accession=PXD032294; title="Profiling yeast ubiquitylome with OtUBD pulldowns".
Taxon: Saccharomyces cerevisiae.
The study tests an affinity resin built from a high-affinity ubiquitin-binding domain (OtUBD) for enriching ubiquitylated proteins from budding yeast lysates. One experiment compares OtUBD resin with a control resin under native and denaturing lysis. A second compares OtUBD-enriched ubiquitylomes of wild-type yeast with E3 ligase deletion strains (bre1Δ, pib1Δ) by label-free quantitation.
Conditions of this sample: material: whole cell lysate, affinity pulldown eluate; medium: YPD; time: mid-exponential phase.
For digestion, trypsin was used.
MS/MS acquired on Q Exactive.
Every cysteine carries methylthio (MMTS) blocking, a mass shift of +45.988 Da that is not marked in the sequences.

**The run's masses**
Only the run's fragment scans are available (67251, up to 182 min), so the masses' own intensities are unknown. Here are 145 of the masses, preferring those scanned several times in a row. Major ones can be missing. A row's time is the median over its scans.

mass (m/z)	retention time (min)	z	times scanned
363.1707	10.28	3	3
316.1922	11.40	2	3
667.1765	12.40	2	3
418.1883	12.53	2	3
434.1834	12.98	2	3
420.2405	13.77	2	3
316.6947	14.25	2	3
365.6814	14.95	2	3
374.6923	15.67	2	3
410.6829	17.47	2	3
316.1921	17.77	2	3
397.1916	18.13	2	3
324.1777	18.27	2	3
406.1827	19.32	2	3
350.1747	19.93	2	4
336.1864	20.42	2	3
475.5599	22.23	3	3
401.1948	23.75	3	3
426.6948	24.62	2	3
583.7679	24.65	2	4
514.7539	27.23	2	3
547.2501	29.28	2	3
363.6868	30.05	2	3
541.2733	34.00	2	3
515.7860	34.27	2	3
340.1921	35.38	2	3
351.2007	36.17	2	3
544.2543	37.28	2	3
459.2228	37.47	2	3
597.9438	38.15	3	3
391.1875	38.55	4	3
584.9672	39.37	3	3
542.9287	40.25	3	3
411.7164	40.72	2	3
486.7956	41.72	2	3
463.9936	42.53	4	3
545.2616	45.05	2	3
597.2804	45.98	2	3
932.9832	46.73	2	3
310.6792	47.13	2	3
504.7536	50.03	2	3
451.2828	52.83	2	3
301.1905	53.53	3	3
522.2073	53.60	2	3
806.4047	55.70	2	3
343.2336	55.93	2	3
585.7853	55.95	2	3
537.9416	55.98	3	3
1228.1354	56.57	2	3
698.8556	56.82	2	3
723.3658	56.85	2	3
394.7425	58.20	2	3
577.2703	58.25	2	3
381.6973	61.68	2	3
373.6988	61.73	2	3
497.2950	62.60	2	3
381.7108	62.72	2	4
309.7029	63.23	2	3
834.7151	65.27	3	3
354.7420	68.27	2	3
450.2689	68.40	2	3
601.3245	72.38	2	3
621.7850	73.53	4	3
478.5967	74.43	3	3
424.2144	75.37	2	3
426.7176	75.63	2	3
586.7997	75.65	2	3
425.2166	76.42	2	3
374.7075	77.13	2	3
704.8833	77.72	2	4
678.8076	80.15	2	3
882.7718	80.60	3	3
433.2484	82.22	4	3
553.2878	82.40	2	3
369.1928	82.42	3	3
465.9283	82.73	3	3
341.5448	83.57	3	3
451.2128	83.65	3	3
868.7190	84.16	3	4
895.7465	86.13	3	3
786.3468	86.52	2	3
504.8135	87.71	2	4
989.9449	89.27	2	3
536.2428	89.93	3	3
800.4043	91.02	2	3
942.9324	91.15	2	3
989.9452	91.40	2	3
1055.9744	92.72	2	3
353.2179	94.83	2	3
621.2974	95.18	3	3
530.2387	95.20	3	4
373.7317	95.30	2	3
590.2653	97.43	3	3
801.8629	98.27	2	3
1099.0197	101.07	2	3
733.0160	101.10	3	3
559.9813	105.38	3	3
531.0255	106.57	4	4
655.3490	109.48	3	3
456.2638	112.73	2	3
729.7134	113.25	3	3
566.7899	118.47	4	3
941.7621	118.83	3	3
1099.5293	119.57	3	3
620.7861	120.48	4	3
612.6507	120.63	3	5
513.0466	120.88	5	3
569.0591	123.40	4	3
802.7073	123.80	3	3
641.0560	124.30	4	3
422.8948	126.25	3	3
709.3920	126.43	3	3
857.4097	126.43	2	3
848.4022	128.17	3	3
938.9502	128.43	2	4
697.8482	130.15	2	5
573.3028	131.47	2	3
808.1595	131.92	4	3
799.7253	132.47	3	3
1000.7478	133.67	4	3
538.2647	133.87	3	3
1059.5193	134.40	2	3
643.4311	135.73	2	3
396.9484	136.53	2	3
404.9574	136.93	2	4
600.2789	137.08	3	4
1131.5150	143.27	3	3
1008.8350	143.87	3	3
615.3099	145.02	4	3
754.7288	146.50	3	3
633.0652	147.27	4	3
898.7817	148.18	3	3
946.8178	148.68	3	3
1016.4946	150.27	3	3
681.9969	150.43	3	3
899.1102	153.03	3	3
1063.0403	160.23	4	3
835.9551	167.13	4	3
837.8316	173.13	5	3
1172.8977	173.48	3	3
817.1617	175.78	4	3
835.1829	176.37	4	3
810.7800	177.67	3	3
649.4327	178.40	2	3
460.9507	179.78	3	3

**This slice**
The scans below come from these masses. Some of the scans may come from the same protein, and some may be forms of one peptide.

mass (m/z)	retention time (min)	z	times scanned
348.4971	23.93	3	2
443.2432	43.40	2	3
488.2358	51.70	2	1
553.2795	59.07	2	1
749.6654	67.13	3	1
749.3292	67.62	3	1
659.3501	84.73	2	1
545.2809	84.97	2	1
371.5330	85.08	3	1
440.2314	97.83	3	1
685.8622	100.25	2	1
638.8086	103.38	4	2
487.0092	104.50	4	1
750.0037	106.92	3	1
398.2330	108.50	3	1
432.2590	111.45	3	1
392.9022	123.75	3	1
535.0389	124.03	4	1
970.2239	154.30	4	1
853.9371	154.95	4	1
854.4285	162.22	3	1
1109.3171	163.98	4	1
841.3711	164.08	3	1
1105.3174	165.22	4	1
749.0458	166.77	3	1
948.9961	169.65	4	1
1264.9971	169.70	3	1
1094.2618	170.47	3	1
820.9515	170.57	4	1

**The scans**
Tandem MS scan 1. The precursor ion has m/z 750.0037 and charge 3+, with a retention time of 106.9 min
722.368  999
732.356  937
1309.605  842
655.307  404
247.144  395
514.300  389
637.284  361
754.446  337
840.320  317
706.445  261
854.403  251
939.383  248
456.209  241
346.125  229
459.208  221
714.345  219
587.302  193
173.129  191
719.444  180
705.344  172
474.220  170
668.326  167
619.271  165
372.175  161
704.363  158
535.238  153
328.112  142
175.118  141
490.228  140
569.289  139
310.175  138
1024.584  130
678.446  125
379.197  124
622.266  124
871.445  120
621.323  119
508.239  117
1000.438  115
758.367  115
Sequence: KCIAACTGVPDDKWEQTYK [0.90]
Source protein: Fatty acid synthase subunit beta (FAS1, P07149)
What each peak is: {"310.18": "y2", "668.33": "y5", "854.40": "y6", "1309.61": "y10", "655.31": "y10^2", "840.32": "b8", "939.38": "b9", "328.11": "int PDD", "456.21": "int PDDK"}

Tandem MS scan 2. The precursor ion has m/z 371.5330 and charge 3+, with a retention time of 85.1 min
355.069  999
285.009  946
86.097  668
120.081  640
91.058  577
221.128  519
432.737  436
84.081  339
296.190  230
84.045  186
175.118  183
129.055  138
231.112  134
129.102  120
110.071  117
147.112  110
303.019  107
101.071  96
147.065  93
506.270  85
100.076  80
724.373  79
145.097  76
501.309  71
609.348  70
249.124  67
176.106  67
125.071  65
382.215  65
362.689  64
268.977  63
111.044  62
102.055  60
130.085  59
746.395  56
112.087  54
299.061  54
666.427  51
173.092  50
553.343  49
Sequence: TFTGDFLRR [0.99]
Source protein: Fatty acid synthase subunit beta (FAS1, P07149)
What each peak is: {"175.12": "y1", "296.19": "y4^2", "382.22": "y6^2", "432.74": "y7^2", "506.27": "y8^2", "249.12": "b2", "746.40": "y6-NH3", "231.11": "b2-H2O", "221.13": "a2", "86.10": "Imm-L/I", "112.09": "Imm-R-NH3", "120.08": "Imm-F"}

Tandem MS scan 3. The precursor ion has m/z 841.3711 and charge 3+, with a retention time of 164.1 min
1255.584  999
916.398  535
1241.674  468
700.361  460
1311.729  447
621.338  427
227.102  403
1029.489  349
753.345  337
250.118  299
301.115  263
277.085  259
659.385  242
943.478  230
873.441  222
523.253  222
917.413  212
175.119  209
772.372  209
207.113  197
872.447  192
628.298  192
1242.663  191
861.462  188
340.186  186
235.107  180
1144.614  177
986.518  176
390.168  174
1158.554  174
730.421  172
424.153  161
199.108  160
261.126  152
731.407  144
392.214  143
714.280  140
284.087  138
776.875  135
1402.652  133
Sequence: GNEMAEVLM[+15.9949]EFPELYTEMSGTK [0.70]; else GNEM[+15.9949]AEVLMEFPELYTEMSGTK [0.15]
Positional isomers that this scan does not fully resolve.
Source protein: V-type proton ATPase catalytic subunit A (VMA1, P17255)
What each peak is under the best match: {"392.21": "y4", "523.25": "y5", "753.35": "y7", "916.40": "y8", "1029.49": "y9", "1255.58": "y11", "628.30": "y11^2", "1402.65": "y12", "301.12": "b3", "284.09": "b3-NH3", "714.28": "b7-NH3", "340.19": "int PEL", "390.17": "int LM[+15.9949]E", "424.15": "int M[+15.9949]EF"}
Likely co-fragmented peptide: SFAPGFIFTTTLPPSVMAGATAAIR (3+, m/z 842.12): y1 175.12, b2 235.11, y7 659.39, y8 730.42, y9 861.46, y12 1144.61

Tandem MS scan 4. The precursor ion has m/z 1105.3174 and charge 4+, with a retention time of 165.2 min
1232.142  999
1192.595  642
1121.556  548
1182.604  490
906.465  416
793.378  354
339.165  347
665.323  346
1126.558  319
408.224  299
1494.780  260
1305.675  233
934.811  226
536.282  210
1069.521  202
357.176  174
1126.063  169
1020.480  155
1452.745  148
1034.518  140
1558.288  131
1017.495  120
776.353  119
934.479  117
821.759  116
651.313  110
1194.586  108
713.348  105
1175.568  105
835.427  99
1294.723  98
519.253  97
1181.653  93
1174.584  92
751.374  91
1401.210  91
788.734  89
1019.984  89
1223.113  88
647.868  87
Sequence: [+42.0106]-MDAYSTRPLTLSHGSLEHVLLVPTASFFIASQLQEQFNK [0.90]
Source protein: Fatty acid synthase subunit beta (FAS1, P07149)
What each peak is: {"408.22": "y3", "536.28": "y4", "665.32": "y5", "793.38": "y6", "906.47": "y7", "1034.52": "y8", "1121.56": "y9", "1192.60": "y10", "1305.68": "y11", "1452.75": "y12", "1019.98": "b18^2", "1069.52": "b19^2", "713.35": "b19^3", "1126.06": "b20^2", "1182.60": "b21^2", "788.73": "b21^3", "1232.14": "b22^2", "821.76": "b22^3", "519.25": "y4-NH3", "776.35": "y6-NH3", "1017.50": "y8-NH3", "1174.58": "y10-H2O", "1175.57": "y10-NH3", "1181.65": "y21-H2O^2", "1401.21": "b26-H2O^2", "357.18": "int PTAS", "651.31": "int PTASFF", "1020.48": "b18^2 isotope", "1126.56": "b20^2 isotope"}

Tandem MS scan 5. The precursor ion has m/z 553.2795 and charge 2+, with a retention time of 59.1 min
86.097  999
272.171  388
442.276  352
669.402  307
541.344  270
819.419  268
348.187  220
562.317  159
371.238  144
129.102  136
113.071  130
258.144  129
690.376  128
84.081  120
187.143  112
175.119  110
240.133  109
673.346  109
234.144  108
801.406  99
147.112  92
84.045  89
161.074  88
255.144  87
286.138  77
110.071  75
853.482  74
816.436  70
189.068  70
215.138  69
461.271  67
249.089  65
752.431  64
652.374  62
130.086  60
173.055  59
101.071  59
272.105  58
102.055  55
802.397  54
Sequence: GMTM[+15.9949]QVAVPR [0.99]
Source protein: Fatty acid synthase subunit beta (FAS1, P07149)
What each peak is: {"175.12": "y1", "272.17": "y2", "371.24": "y3", "442.28": "y4", "541.34": "y5", "669.40": "y6", "816.44": "y7", "189.07": "b2", "255.14": "y2-NH3", "652.37": "y6-NH3", "853.48": "y8-CH4SO", "272.11": "b3-H2O", "161.07": "a2", "84.05": "Imm-Q-NH3", "101.07": "Imm-Q"}

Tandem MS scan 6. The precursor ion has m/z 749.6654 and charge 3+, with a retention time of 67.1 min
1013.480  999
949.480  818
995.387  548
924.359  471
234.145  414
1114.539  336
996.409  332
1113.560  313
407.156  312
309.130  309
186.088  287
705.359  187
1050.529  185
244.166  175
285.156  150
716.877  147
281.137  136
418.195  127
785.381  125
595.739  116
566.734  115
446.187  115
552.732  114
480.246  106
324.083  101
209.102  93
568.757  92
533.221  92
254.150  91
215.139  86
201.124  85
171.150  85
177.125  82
Sequence: GGGHHSFEDAHTPMLQM[+15.9949]YSK as its M+1 isotope [0.80]; else GGGHHSFEDAHTPM[+15.9949]LQMYSK as its M+1 isotope [0.05]
Positional isomers that this scan does not fully resolve.
Source protein: Fatty acid synthase subunit beta (FAS1, P07149)
What each peak is under the best match: {"234.15": "y2", "785.38": "y6", "1013.48": "y8", "1114.54": "y9", "309.13": "b4", "446.19": "b5", "533.22": "b6", "924.36": "b9", "995.39": "b10", "566.73": "b11^2", "480.25": "y4-CH4SO", "949.48": "y8-CH4SO", "1050.53": "y9-CH4SO", "281.14": "a4", "418.20": "a5", "209.10": "int AH"}

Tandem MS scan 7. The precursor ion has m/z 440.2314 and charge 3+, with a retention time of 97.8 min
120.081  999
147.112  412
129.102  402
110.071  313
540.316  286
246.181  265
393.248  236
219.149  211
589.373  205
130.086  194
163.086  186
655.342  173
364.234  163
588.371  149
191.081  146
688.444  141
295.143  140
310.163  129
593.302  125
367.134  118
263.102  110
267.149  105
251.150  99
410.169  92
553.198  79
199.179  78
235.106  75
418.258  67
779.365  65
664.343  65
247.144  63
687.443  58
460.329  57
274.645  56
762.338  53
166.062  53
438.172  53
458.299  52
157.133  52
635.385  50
Sequence: LIHNN[+0.9840]ADFFVK [0.60]; else LIHN[+0.9840]NADFFVK [0.35]
Positional isomers that this scan does not fully resolve.
Source protein: T-complex protein 1 subunit eta (CCT7, P42943)
What each peak is under the best match: {"147.11": "y1", "246.18": "y2", "393.25": "y3", "540.32": "y4", "655.34": "y5", "364.23": "b3", "593.30": "b5", "664.34": "b6", "779.37": "b7", "129.10": "y1-H2O", "130.09": "y1-NH3", "762.34": "b7-NH3", "199.18": "a2", "219.15": "int FV-CO", "235.11": "int DF-CO", "247.14": "int FV", "251.15": "int IH", "263.10": "int DF", "267.15": "int FF-CO", "295.14": "int FF", "367.13": "int HNN[+0.9840]", "410.17": "int DFF", "438.17": "int HNN[+0.9840]A", "110.07": "Imm-H", "120.08": "Imm-F"}

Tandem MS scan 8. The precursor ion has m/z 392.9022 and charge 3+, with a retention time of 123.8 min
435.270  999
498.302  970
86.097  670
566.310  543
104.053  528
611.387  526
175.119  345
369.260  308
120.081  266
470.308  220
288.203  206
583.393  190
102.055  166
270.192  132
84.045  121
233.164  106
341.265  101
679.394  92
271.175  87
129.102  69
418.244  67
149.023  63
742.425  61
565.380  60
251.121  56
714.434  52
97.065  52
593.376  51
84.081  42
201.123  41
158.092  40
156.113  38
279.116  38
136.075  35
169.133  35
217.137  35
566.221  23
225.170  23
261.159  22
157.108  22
Sequence: RLVELMFIR [0.99]
Source protein: Fatty acid synthase subunit beta (FAS1, P07149)
What each peak is: {"175.12": "y1", "288.20": "y2", "435.27": "y3", "566.31": "y4", "679.39": "y5", "270.19": "b2", "369.26": "b3", "498.30": "b4", "611.39": "b5", "742.43": "b6", "157.11": "y1-H2O", "158.09": "y1-NH3", "271.18": "y2-NH3", "418.24": "y3-NH3", "593.38": "b5-H2O", "341.27": "a3", "470.31": "a4", "583.39": "a5", "714.43": "a6", "233.16": "int FI-CO", "251.12": "int MF-CO", "261.16": "int FI", "279.12": "int MF", "84.05": "Imm-E-H2O", "86.10": "Imm-L/I", "102.06": "Imm-E", "104.05": "Imm-M", "120.08": "Imm-F"}

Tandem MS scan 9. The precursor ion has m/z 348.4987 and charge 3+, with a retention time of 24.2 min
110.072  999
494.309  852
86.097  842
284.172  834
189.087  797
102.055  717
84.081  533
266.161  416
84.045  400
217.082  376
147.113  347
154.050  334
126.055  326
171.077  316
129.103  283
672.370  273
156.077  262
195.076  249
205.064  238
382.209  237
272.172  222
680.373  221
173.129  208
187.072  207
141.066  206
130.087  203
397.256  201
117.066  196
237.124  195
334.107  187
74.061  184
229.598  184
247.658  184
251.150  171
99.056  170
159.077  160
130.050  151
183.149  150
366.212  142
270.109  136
Sequence: SEM[+15.9949]GEPIHK [0.99]
Source protein: Fatty acid synthase subunit beta (FAS1, P07149)
What each peak is: {"147.11": "y1", "74.06": "y1^2", "284.17": "y2", "397.26": "y3", "494.31": "y4", "247.66": "y4^2", "680.37": "y6", "217.08": "b2", "129.10": "y1-H2O", "130.09": "y1-NH3", "266.16": "y2-H2O", "189.09": "a2", "159.08": "int GE-CO", "187.07": "int GE", "205.06": "int M[+15.9949]G", "251.15": "int IH", "334.11": "int EM[+15.9949]G", "84.05": "Imm-E-H2O", "84.08": "Imm-K-NH3", "86.10": "Imm-L/I", "102.06": "Imm-E", "110.07": "Imm-H"}

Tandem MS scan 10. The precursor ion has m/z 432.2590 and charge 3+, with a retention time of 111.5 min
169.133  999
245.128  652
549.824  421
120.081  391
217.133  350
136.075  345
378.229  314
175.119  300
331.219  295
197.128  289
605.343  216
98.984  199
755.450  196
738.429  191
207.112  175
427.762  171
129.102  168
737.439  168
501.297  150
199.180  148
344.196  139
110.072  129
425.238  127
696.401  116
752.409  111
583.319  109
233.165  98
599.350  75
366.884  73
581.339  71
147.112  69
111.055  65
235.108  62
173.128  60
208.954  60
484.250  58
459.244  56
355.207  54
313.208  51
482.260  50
Sequence: PVPFVPVLDRR [0.99]
Source protein: Fatty acid synthase subunit beta (FAS1, P07149)
What each peak is: {"175.12": "y1", "331.22": "y2", "755.45": "y6", "378.23": "y6^2", "427.76": "y7^2", "501.30": "y8^2", "549.82": "y9^2", "366.88": "y9^3", "197.13": "b2", "313.21": "y2-H2O", "737.44": "y6-H2O", "738.43": "y6-NH3", "169.13": "a2", "217.13": "int PF-CO", "245.13": "int PF", "344.20": "int VPF", "425.24": "int PVLD", "581.34": "int PVLDR", "120.08": "Imm-F"}

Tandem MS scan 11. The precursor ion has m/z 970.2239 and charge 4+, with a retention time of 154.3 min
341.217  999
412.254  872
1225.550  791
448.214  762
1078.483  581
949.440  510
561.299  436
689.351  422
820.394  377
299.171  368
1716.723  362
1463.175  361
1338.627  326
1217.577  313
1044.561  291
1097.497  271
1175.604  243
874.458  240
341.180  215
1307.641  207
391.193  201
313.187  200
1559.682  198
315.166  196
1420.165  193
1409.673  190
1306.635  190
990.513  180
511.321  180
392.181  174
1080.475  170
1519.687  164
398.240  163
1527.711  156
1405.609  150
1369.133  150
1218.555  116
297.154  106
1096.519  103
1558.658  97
Sequence: VIQAVGGSIQSTTSDIKPEHLGTCALFEEMQIGSER [0.99]
Source protein: T-complex protein 1 subunit eta (CCT7, P42943)
What each peak is: {"391.19": "y3", "448.21": "y4", "561.30": "y5", "689.35": "y6", "820.39": "y7", "949.44": "y8", "1078.48": "y9", "1225.55": "y10", "1338.63": "y11", "1409.67": "y12", "1558.66": "y13", "1716.72": "y15", "1217.58": "y21^2", "1369.13": "y24^2", "1463.18": "y26^2", "341.22": "b3", "412.25": "b4", "511.32": "b5", "299.17": "int QAV", "313.19": "int IQA", "315.17": "int GGSI"}

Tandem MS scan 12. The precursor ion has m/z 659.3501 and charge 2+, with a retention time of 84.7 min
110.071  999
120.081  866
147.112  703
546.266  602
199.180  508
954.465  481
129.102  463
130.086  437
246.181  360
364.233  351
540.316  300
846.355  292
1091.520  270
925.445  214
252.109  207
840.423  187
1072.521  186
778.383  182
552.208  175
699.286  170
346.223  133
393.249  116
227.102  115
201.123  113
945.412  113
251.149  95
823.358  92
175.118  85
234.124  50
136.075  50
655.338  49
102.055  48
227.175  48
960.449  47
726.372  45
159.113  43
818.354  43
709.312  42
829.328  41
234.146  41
Sequence: LIHNNADFFVK [0.99]
Source protein: T-complex protein 1 subunit eta (CCT7, P42943)
What each peak is: {"147.11": "y1", "246.18": "y2", "393.25": "y3", "540.32": "y4", "655.34": "y5", "840.42": "y7", "954.47": "y8", "1091.52": "y9", "546.27": "y9^2", "227.18": "b2", "364.23": "b3", "778.38": "b7", "925.45": "b8", "1072.52": "b9", "129.10": "y1-H2O", "130.09": "y1-NH3", "346.22": "b3-H2O", "199.18": "a2", "251.15": "int IH", "252.11": "int HN", "110.07": "Imm-H", "120.08": "Imm-F"}

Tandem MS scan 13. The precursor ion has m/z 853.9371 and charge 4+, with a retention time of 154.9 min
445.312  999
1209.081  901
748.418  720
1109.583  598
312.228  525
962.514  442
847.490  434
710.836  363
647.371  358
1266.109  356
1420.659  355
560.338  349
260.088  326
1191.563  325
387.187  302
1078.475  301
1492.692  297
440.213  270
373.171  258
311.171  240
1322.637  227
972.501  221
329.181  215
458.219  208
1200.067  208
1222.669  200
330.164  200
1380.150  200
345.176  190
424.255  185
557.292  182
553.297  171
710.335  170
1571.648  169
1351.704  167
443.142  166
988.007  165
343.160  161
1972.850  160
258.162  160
Sequence: VIVAGTLDINPDDDYGFKQEIFDVTSN[+0.9840]GLKK [0.98]
Source protein: Fatty acid synthase subunit beta (FAS1, P07149)
What each peak is: {"445.31": "y4", "560.34": "y5", "647.37": "y6", "748.42": "y7", "847.49": "y8", "962.51": "y9", "1109.58": "y10", "1222.67": "y11", "1351.70": "y12", "988.01": "y17^2", "1209.08": "y21^2", "1266.11": "y22^2", "1322.64": "y23^2", "1380.15": "y24^2", "312.23": "b3", "1200.07": "y21-H2O^2", "260.09": "int SN[+0.9840]G", "329.18": "int VAGT", "330.16": "int TLD", "343.16": "int DIN", "373.17": "int SN[+0.9840]GL", "387.19": "int GTLD", "440.21": "int DINP", "443.14": "int PDDD"}

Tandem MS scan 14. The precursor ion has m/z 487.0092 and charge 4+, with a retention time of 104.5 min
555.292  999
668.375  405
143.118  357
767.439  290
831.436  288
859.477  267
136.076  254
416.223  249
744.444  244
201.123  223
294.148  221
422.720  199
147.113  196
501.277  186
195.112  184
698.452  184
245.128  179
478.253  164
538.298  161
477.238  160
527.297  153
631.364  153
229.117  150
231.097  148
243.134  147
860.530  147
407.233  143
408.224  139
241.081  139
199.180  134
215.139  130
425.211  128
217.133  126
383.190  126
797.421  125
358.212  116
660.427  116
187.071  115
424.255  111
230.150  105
Sequence: EAKPFLEEGISSHLIM[+15.9949]K [0.90]
Source protein: T-complex protein 1 subunit eta (CCT7, P42943)
What each peak is: {"147.11": "y1", "294.15": "y2", "407.23": "y3", "831.44": "y7", "416.22": "y7^2", "501.28": "y9^2", "408.22": "b7^2", "230.15": "y2-CH4SO", "767.44": "y7-CH4SO", "555.29": "b5-H2O", "668.38": "b6-H2O", "797.42": "b7-H2O", "358.21": "int PFL", "425.21": "int ISSH"}

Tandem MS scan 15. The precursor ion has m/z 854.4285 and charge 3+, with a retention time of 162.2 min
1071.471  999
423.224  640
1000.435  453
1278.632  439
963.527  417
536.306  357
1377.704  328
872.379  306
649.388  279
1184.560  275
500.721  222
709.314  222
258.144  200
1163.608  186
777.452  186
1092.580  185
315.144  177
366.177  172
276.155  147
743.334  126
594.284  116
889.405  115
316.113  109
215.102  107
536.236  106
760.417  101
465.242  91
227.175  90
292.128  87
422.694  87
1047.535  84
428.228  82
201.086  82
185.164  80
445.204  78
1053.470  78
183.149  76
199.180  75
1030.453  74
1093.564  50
Sequence: VEHVEDYQAIVDAEWQLIFEK [0.90]
Source protein: T-complex protein 1 subunit eta (CCT7, P42943)
What each peak is: {"276.16": "y2", "423.22": "y3", "536.31": "y4", "649.39": "y5", "777.45": "y6", "963.53": "y7", "1092.58": "y8", "1163.61": "y9", "1278.63": "y10", "1377.70": "y11", "366.18": "b3", "465.24": "b4", "594.28": "b5", "709.31": "b6", "872.38": "b7", "1000.44": "b8", "500.72": "b8^2", "1071.47": "b9", "536.24": "b9^2", "1184.56": "b10", "258.14": "y2-H2O", "760.42": "y6-NH3", "1053.47": "b9-H2O", "199.18": "int LI-CO", "201.09": "int AE", "215.10": "int VD", "227.18": "int LI", "292.13": "int YQ", "315.14": "int WQ", "316.11": "int DAE", "428.23": "int WQL"}

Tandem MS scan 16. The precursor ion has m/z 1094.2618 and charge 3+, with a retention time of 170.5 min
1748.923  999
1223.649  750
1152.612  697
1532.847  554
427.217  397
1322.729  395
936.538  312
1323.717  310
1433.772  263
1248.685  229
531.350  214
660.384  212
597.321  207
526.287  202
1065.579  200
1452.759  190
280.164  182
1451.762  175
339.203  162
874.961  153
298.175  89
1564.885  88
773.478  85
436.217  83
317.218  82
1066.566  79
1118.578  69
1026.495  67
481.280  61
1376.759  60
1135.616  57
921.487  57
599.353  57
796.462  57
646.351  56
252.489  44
Sequence: SKGYPIQFLTIGAGVPSLEVASEYIETLGLK [0.99]
Source protein: Fatty acid synthase subunit beta (FAS1, P07149)
What each peak is: {"317.22": "y3", "531.35": "y5", "660.38": "y6", "773.48": "y7", "936.54": "y8", "1065.58": "y9", "1152.61": "y10", "1223.65": "y11", "1322.73": "y12", "1451.76": "y13", "1748.92": "y16", "874.96": "y16^2", "436.22": "b4", "646.35": "b6", "921.49": "b8", "1135.62": "b10", "1248.69": "b11", "1376.76": "b13", "1433.77": "b14", "1532.85": "b15", "1118.58": "b10-NH3", "280.16": "int PSL-H2O", "298.18": "int PSL", "339.20": "int PIQ", "427.22": "int PSLE", "526.29": "int PSLEV", "597.32": "int PSLEVA", "599.35": "int PIQFL", "1452.76": "y13 isotope"}

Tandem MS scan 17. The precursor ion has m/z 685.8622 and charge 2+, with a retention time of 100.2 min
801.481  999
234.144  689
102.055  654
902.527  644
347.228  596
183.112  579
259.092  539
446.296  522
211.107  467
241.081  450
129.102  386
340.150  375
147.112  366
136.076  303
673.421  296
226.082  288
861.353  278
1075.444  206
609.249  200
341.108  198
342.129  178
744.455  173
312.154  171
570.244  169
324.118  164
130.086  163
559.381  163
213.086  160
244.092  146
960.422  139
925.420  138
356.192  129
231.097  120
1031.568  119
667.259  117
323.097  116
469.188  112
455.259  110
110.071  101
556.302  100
Sequence: [-17.0265]-QVEETGANIVLSK [0.99]
Source protein: T-complex protein 1 subunit eta (CCT7, P42943)
What each peak is: {"147.11": "y1", "234.14": "y2", "347.23": "y3", "446.30": "y4", "559.38": "y5", "673.42": "y6", "744.46": "y7", "801.48": "y8", "902.53": "y9", "1031.57": "y10", "211.11": "b2", "340.15": "b3", "469.19": "b4", "570.24": "b5", "925.42": "b9", "129.10": "y1-H2O", "130.09": "y1-NH3", "609.25": "b6-H2O", "183.11": "a2", "312.15": "a3", "213.09": "int ET-H2O", "231.10": "int ET", "241.08": "int EE-H2O", "259.09": "int EE", "356.19": "int GANI", "102.06": "Imm-E"}

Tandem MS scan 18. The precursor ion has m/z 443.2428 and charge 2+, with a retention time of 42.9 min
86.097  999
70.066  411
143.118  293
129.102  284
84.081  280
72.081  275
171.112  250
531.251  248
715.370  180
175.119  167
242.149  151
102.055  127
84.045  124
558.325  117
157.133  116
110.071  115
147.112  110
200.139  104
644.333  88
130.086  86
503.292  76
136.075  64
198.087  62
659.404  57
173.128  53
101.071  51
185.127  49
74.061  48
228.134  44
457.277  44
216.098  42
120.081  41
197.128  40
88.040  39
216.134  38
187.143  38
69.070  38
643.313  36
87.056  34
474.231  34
Sequence: AVALGSPDR [0.99]
Source protein: V-type proton ATPase catalytic subunit A (VMA1, P17255)
What each peak is: {"175.12": "y1", "474.23": "y4", "531.25": "y5", "644.33": "y6", "715.37": "y7", "171.11": "b2", "242.15": "b3", "143.12": "a2", "157.13": "int AL-CO", "185.13": "int AL", "70.07": "Imm-P", "72.08": "Imm-V", "86.10": "Imm-L/I", "88.04": "Imm-D"}

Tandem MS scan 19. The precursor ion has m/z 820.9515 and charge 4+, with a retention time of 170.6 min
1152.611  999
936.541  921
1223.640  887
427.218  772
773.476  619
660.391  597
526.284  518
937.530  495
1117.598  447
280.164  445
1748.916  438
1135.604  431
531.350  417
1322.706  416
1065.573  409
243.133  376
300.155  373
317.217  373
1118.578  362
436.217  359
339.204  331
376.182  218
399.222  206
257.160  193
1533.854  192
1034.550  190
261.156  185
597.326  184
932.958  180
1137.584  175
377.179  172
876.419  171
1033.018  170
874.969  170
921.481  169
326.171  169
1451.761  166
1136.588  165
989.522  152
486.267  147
The same neutral mass as scan 16, in a different charge state and at about the same time. The peaks in common include scan 16's y8, y9, y10, y11, y12, y13, y16 and y16^2.
Sequence: SKGYPIQFLTIGAGVPSLEVASEYIETLGLK [0.99]
Source protein: Fatty acid synthase subunit beta (FAS1, P07149)
What each peak is: {"317.22": "y3", "531.35": "y5", "660.39": "y6", "773.48": "y7", "936.54": "y8", "1065.57": "y9", "1152.61": "y10", "1223.64": "y11", "1322.71": "y12", "1451.76": "y13", "1748.92": "y16", "874.97": "y16^2", "436.22": "b4", "921.48": "b8", "1034.55": "b9", "1135.60": "b10", "1117.60": "b10-H2O", "1118.58": "b10-NH3", "243.13": "int LE", "300.16": "int EVA", "339.20": "int PIQ", "427.22": "int PSLE", "486.27": "int PIQF", "526.28": "int PSLEV", "597.33": "int PSLEVA"}

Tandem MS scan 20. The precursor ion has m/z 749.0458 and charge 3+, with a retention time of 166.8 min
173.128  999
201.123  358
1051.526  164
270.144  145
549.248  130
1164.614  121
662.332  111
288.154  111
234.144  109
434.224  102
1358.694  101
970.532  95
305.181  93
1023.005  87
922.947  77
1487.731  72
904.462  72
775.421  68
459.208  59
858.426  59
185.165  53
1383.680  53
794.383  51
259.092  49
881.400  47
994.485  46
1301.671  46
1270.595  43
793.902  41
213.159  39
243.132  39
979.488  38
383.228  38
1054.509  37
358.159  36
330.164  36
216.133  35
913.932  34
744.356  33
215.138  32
Sequence: SLSLEEVEGHLFEIIDEASK [0.99]
Source protein: Fatty acid synthase subunit beta (FAS1, P07149)
What each peak is: {"234.14": "y2", "305.18": "y3", "434.22": "y4", "549.25": "y5", "662.33": "y6", "775.42": "y7", "904.46": "y8", "1051.53": "y9", "1164.61": "y10", "1301.67": "y11", "1358.69": "y12", "1487.73": "y13", "793.90": "y14^2", "858.43": "y15^2", "922.95": "y16^2", "979.49": "y17^2", "1023.01": "y18^2", "201.12": "b2", "288.15": "b3", "216.13": "y2-H2O", "913.93": "y16-H2O^2", "270.14": "b3-H2O", "383.23": "b4-H2O", "173.13": "a2", "215.14": "int LE-CO", "243.13": "int LE", "259.09": "int EE", "330.16": "int SLE", "358.16": "int EEV", "459.21": "int SLEE"}

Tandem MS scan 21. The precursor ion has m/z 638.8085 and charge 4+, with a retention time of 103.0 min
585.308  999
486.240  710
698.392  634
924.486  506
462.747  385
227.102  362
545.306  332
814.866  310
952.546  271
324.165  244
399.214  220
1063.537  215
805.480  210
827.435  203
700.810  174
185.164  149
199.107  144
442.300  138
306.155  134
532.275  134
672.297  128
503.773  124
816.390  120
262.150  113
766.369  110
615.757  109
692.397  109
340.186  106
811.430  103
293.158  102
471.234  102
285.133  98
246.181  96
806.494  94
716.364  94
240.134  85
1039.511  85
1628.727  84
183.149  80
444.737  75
Sequence: no reliable match

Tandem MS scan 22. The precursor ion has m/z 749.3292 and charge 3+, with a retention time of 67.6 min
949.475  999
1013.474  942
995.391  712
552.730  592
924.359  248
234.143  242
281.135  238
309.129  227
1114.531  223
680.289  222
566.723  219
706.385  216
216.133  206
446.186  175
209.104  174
Sequence: GGGHHSFEDAHTPM[+15.9949]LQMYSK [0.55]; else GGGHHSFEDAHTPMLQM[+15.9949]YSK [0.35]
Positional isomers that this scan does not fully resolve.
Source protein: Fatty acid synthase subunit beta (FAS1, P07149)
What each peak is under the best match: {"234.14": "y2", "1013.47": "y8", "1114.53": "y9", "309.13": "b4", "446.19": "b5", "680.29": "b7", "924.36": "b9", "995.39": "b10", "566.72": "b11^2", "216.13": "y2-H2O", "949.48": "y8-CH4SO", "281.14": "a4", "209.10": "int AH"}

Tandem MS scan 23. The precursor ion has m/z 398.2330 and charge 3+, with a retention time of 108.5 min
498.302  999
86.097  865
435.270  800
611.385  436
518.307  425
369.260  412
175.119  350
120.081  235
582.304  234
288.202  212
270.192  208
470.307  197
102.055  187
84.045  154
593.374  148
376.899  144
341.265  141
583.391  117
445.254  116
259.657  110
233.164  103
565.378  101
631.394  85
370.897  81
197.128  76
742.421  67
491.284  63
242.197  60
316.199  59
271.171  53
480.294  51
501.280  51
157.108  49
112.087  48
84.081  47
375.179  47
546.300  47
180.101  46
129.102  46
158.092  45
Compared with scan 8, the neutral mass is about 15.99 Da heavier. Recurring here: that scan's b2, b3, b4, b5, y1, y2 and y3. Moved by the same mass: scan 8's y4 to 582.30.
Sequence: RLVELM[+15.9949]FIR [0.99]
Source protein: Fatty acid synthase subunit beta (FAS1, P07149)
What each peak is: {"175.12": "y1", "288.20": "y2", "435.27": "y3", "582.30": "y4", "270.19": "b2", "369.26": "b3", "498.30": "b4", "611.39": "b5", "157.11": "y1-H2O", "158.09": "y1-NH3", "518.31": "y4-CH4SO", "631.39": "y5-CH4SO", "480.29": "b4-H2O", "593.37": "b5-H2O", "501.28": "b8-NH3^2", "242.20": "a2", "341.27": "a3", "470.31": "a4", "583.39": "a5", "376.90": "parent-CH4SO^3", "84.05": "Imm-E-H2O", "86.10": "Imm-L/I", "102.06": "Imm-E", "112.09": "Imm-R-NH3", "120.08": "Imm-F"}

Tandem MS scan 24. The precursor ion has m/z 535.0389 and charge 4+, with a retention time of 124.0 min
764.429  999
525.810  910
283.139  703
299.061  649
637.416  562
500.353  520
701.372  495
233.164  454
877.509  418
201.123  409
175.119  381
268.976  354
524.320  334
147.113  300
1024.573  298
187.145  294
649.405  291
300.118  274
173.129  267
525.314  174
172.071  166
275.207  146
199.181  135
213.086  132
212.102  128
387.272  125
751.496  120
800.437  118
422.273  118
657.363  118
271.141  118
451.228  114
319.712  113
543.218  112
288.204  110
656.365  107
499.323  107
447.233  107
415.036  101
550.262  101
Sequence: KIPGGAMEESLFIN[+0.9840]GVAFKK [0.90]
Source protein: T-complex protein 1 subunit eta (CCT7, P42943)
What each peak is: {"147.11": "y1", "275.21": "y2", "422.27": "y3", "649.41": "y6", "764.43": "y7", "877.51": "y8", "1024.57": "y9", "524.32": "b6", "212.10": "int PGG", "283.14": "int PGGA", "543.22": "int PGGAME"}

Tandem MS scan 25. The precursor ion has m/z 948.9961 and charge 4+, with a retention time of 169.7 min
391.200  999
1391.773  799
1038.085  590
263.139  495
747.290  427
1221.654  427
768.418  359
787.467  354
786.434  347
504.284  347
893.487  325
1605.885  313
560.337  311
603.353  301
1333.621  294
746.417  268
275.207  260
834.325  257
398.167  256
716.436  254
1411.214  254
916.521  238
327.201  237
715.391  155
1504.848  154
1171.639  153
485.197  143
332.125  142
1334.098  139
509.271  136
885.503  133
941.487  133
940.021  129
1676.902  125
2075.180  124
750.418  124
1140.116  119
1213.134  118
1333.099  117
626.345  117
Sequence: TGSVSIVAAVSPAGGDFSDPVTTATLGITQVFWGLDKK [0.90]
Source protein: V-type proton ATPase catalytic subunit A (VMA1, P17255)
What each peak is: {"275.21": "y2", "560.34": "y5", "746.42": "y6", "893.49": "y7", "1221.65": "y10", "1391.77": "y12", "1504.85": "y13", "1605.89": "y14", "940.02": "y17^2", "2075.18": "y19", "1038.09": "y19^2", "1411.21": "y27^2", "715.39": "b8", "786.43": "b9", "885.50": "b10", "626.35": "b7-H2O", "768.42": "b9-H2O", "398.17": "int PAGGD"}

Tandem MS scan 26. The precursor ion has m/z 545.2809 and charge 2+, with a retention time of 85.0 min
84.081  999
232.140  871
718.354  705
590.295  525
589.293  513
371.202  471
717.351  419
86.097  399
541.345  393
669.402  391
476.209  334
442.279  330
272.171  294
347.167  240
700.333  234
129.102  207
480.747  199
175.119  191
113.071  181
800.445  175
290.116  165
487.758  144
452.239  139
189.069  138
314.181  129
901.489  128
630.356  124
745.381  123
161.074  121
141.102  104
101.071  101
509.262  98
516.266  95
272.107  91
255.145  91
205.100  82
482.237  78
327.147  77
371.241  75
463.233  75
Compared with scan 5, the neutral mass is about 16.00 Da lighter. The peaks in common include that scan's b2, y1, y2, y3, y4, y5 and y6. Moved by the same mass: scan 5's y7 to 800.45.
Sequence: GMTMQVAVPR [0.99]
Source protein: Fatty acid synthase subunit beta (FAS1, P07149)
What each peak is: {"175.12": "y1", "272.17": "y2", "371.24": "y3", "442.28": "y4", "541.35": "y5", "669.40": "y6", "800.45": "y7", "901.49": "y8", "189.07": "b2", "290.12": "b3", "255.15": "y2-NH3", "272.11": "b3-H2O", "161.07": "a2", "101.07": "Imm-Q"}

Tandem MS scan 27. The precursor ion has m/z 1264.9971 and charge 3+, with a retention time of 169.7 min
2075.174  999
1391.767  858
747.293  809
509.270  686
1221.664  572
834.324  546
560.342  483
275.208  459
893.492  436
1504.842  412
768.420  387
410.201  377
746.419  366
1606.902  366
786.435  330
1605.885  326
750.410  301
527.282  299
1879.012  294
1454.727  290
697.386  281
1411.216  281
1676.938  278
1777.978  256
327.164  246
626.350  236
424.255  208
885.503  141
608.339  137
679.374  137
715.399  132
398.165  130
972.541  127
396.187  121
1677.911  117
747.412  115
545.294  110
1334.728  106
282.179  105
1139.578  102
Same neutral mass as scan 25, in a different charge state and at about the same time. The peaks in common include that scan's y6, y7, y10, y12, y13, y14, y19 and y27^2.
Sequence: TGSVSIVAAVSPAGGDFSDPVTTATLGITQVFWGLDKK [0.90]
Source protein: V-type proton ATPase catalytic subunit A (VMA1, P17255)
What each peak is: {"275.21": "y2", "560.34": "y5", "746.42": "y6", "893.49": "y7", "1221.66": "y10", "1334.73": "y11", "1391.77": "y12", "1504.84": "y13", "1605.89": "y14", "1676.94": "y15", "1777.98": "y16", "1879.01": "y17", "2075.17": "y19", "1411.22": "y27^2", "1454.73": "y28^2", "545.29": "b6", "715.40": "b8", "786.44": "b9", "885.50": "b10", "972.54": "b11", "327.16": "b4-H2O", "527.28": "b6-H2O", "626.35": "b7-H2O", "697.39": "b8-H2O", "768.42": "b9-H2O", "398.17": "int PAGGD", "1606.90": "y14 isotope"}

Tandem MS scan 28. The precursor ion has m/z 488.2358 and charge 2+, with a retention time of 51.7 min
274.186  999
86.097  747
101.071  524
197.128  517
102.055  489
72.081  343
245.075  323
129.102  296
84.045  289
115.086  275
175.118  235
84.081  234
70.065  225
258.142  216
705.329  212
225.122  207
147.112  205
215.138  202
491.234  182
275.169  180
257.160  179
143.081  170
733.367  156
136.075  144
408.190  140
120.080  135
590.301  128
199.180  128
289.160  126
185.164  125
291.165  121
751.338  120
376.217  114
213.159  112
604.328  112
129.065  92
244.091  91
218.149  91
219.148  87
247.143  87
Sequence: AAQDVW[+15.9949]NR [0.90]
Source protein: Fatty acid synthase subunit beta (FAS1, P07149)
What each peak is: {"175.12": "y1", "289.16": "y2", "491.23": "y3", "590.30": "y4", "705.33": "y5", "143.08": "b2", "408.19": "y6-H2O^2", "115.09": "a2", "72.08": "Imm-V", "84.05": "Imm-Q-NH3", "101.07": "Imm-Q"}

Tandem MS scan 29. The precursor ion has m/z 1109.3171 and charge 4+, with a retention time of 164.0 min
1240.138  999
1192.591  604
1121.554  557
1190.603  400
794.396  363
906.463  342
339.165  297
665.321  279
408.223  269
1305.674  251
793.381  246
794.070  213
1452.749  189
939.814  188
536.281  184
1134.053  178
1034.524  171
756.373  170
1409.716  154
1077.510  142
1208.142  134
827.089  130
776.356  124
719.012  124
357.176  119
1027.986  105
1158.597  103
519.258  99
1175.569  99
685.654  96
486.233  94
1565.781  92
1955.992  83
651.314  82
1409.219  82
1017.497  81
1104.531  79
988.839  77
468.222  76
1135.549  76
Relative to scan 4, the neutral mass is about 16.00 Da heavier. Recurring here: scan 4's y5, y6, y7, y8, y9, y10, y11 and y12. Shifted by that mass, divided by the ion's charge: scan 4's b18^2 to 1027.99, b19^2 to 1077.51, b20^2 to 1134.05, b21^2 to 1190.60, b21^3 to 794.07.
Sequence: [+42.0106]-M[+15.9949]DAYSTRPLTLSHGSLEHVLLVPTASFFIASQLQEQFNK [0.90]
Source protein: Fatty acid synthase subunit beta (FAS1, P07149)
What each peak is: {"408.22": "y3", "536.28": "y4", "665.32": "y5", "793.38": "y6", "906.46": "y7", "1034.52": "y8", "1121.55": "y9", "1192.59": "y10", "1305.67": "y11", "1452.75": "y12", "1955.99": "y17", "1027.99": "b18^2", "685.65": "b18^3", "1077.51": "b19^2", "1134.05": "b20^2", "756.37": "b20^3", "1190.60": "b21^2", "794.07": "b21^3", "1240.14": "b22^2", "827.09": "b22^3", "519.26": "y4-NH3", "776.36": "y6-NH3", "1017.50": "y8-NH3", "1104.53": "y9-NH3", "1175.57": "y10-NH3", "1409.22": "b26-H2O^2", "1409.72": "b26-NH3^2", "357.18": "int PTAS", "651.31": "int PTASFF"}

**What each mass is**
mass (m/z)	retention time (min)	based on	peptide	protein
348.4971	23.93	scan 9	SEM[+15.9949]GEPIHK	FAS1
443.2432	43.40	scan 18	AVALGSPDR	VMA1
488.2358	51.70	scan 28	AAQDVW[+15.9949]NR	FAS1
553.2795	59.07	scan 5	GMTM[+15.9949]QVAVPR	FAS1
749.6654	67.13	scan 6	GGGHHSFEDAHTPMLQM[+15.9949]YSK as its M+1 isotope (site uncertain)	FAS1
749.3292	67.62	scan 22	GGGHHSFEDAHTPM[+15.9949]LQMYSK (site uncertain)	FAS1
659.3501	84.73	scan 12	LIHNNADFFVK	CCT7
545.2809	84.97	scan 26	GMTMQVAVPR	FAS1
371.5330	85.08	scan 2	TFTGDFLRR	FAS1
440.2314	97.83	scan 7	LIHNN[+0.9840]ADFFVK (site uncertain)	CCT7
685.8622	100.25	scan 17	[-17.0265]-QVEETGANIVLSK	CCT7
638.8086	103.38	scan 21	unassigned	-
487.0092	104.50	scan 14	EAKPFLEEGISSHLIM[+15.9949]K	CCT7
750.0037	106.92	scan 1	KCIAACTGVPDDKWEQTYK	FAS1
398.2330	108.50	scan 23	RLVELM[+15.9949]FIR	FAS1
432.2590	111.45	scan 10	PVPFVPVLDRR	FAS1
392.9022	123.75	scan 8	RLVELMFIR	FAS1
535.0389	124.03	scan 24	KIPGGAMEESLFIN[+0.9840]GVAFKK	CCT7
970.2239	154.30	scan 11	VIQAVGGSIQSTTSDIKPEHLGTCALFEEMQIGSER	CCT7
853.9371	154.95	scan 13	VIVAGTLDINPDDDYGFKQEIFDVTSN[+0.9840]GLKK	FAS1
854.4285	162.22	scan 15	VEHVEDYQAIVDAEWQLIFEK	CCT7
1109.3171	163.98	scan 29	[+42.0106]-M[+15.9949]DAYSTRPLTLSHGSLEHVLLVPTASFFIASQLQEQFNK	FAS1
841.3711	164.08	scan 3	GNEMAEVLM[+15.9949]EFPELYTEMSGTK (site uncertain)	VMA1
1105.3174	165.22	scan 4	[+42.0106]-MDAYSTRPLTLSHGSLEHVLLVPTASFFIASQLQEQFNK	FAS1
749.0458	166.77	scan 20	SLSLEEVEGHLFEIIDEASK	FAS1
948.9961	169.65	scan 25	TGSVSIVAAVSPAGGDFSDPVTTATLGITQVFWGLDKK	VMA1
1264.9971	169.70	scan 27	TGSVSIVAAVSPAGGDFSDPVTTATLGITQVFWGLDKK	VMA1
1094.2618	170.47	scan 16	SKGYPIQFLTIGAGVPSLEVASEYIETLGLK	FAS1
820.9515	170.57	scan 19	SKGYPIQFLTIGAGVPSLEVASEYIETLGLK	FAS1

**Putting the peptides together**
- Scans 1, 2, 4, 5, 6, 8, 9, 10, 13, 16, 19, 20, 22, 23, 26, 28 and 29: 12 peptides of Fatty acid synthase subunit beta (FAS1, P07149). These scans cover residues 1-39, 527-557, 671-701, 737-756, 819-837, 848-856, 925-933, 945-953, 1014-1024, 1686-1693, 1835-1844 and 1930-1949 of its 2051 residues.
- Scans 3, 18, 25 and 27: 3 peptides of V-type proton ATPase catalytic subunit A (VMA1, P17255). These scans cover residues 742-763 and 853-899 of its 1071 residues.
- Scans 7, 11, 12, 14, 15, 17 and 24: 6 peptides of T-complex protein 1 subunit eta (CCT7, P42943). These scans cover residues 111-127, 170-180, 203-222, 261-281, 284-296 and 326-361 of its 550 residues.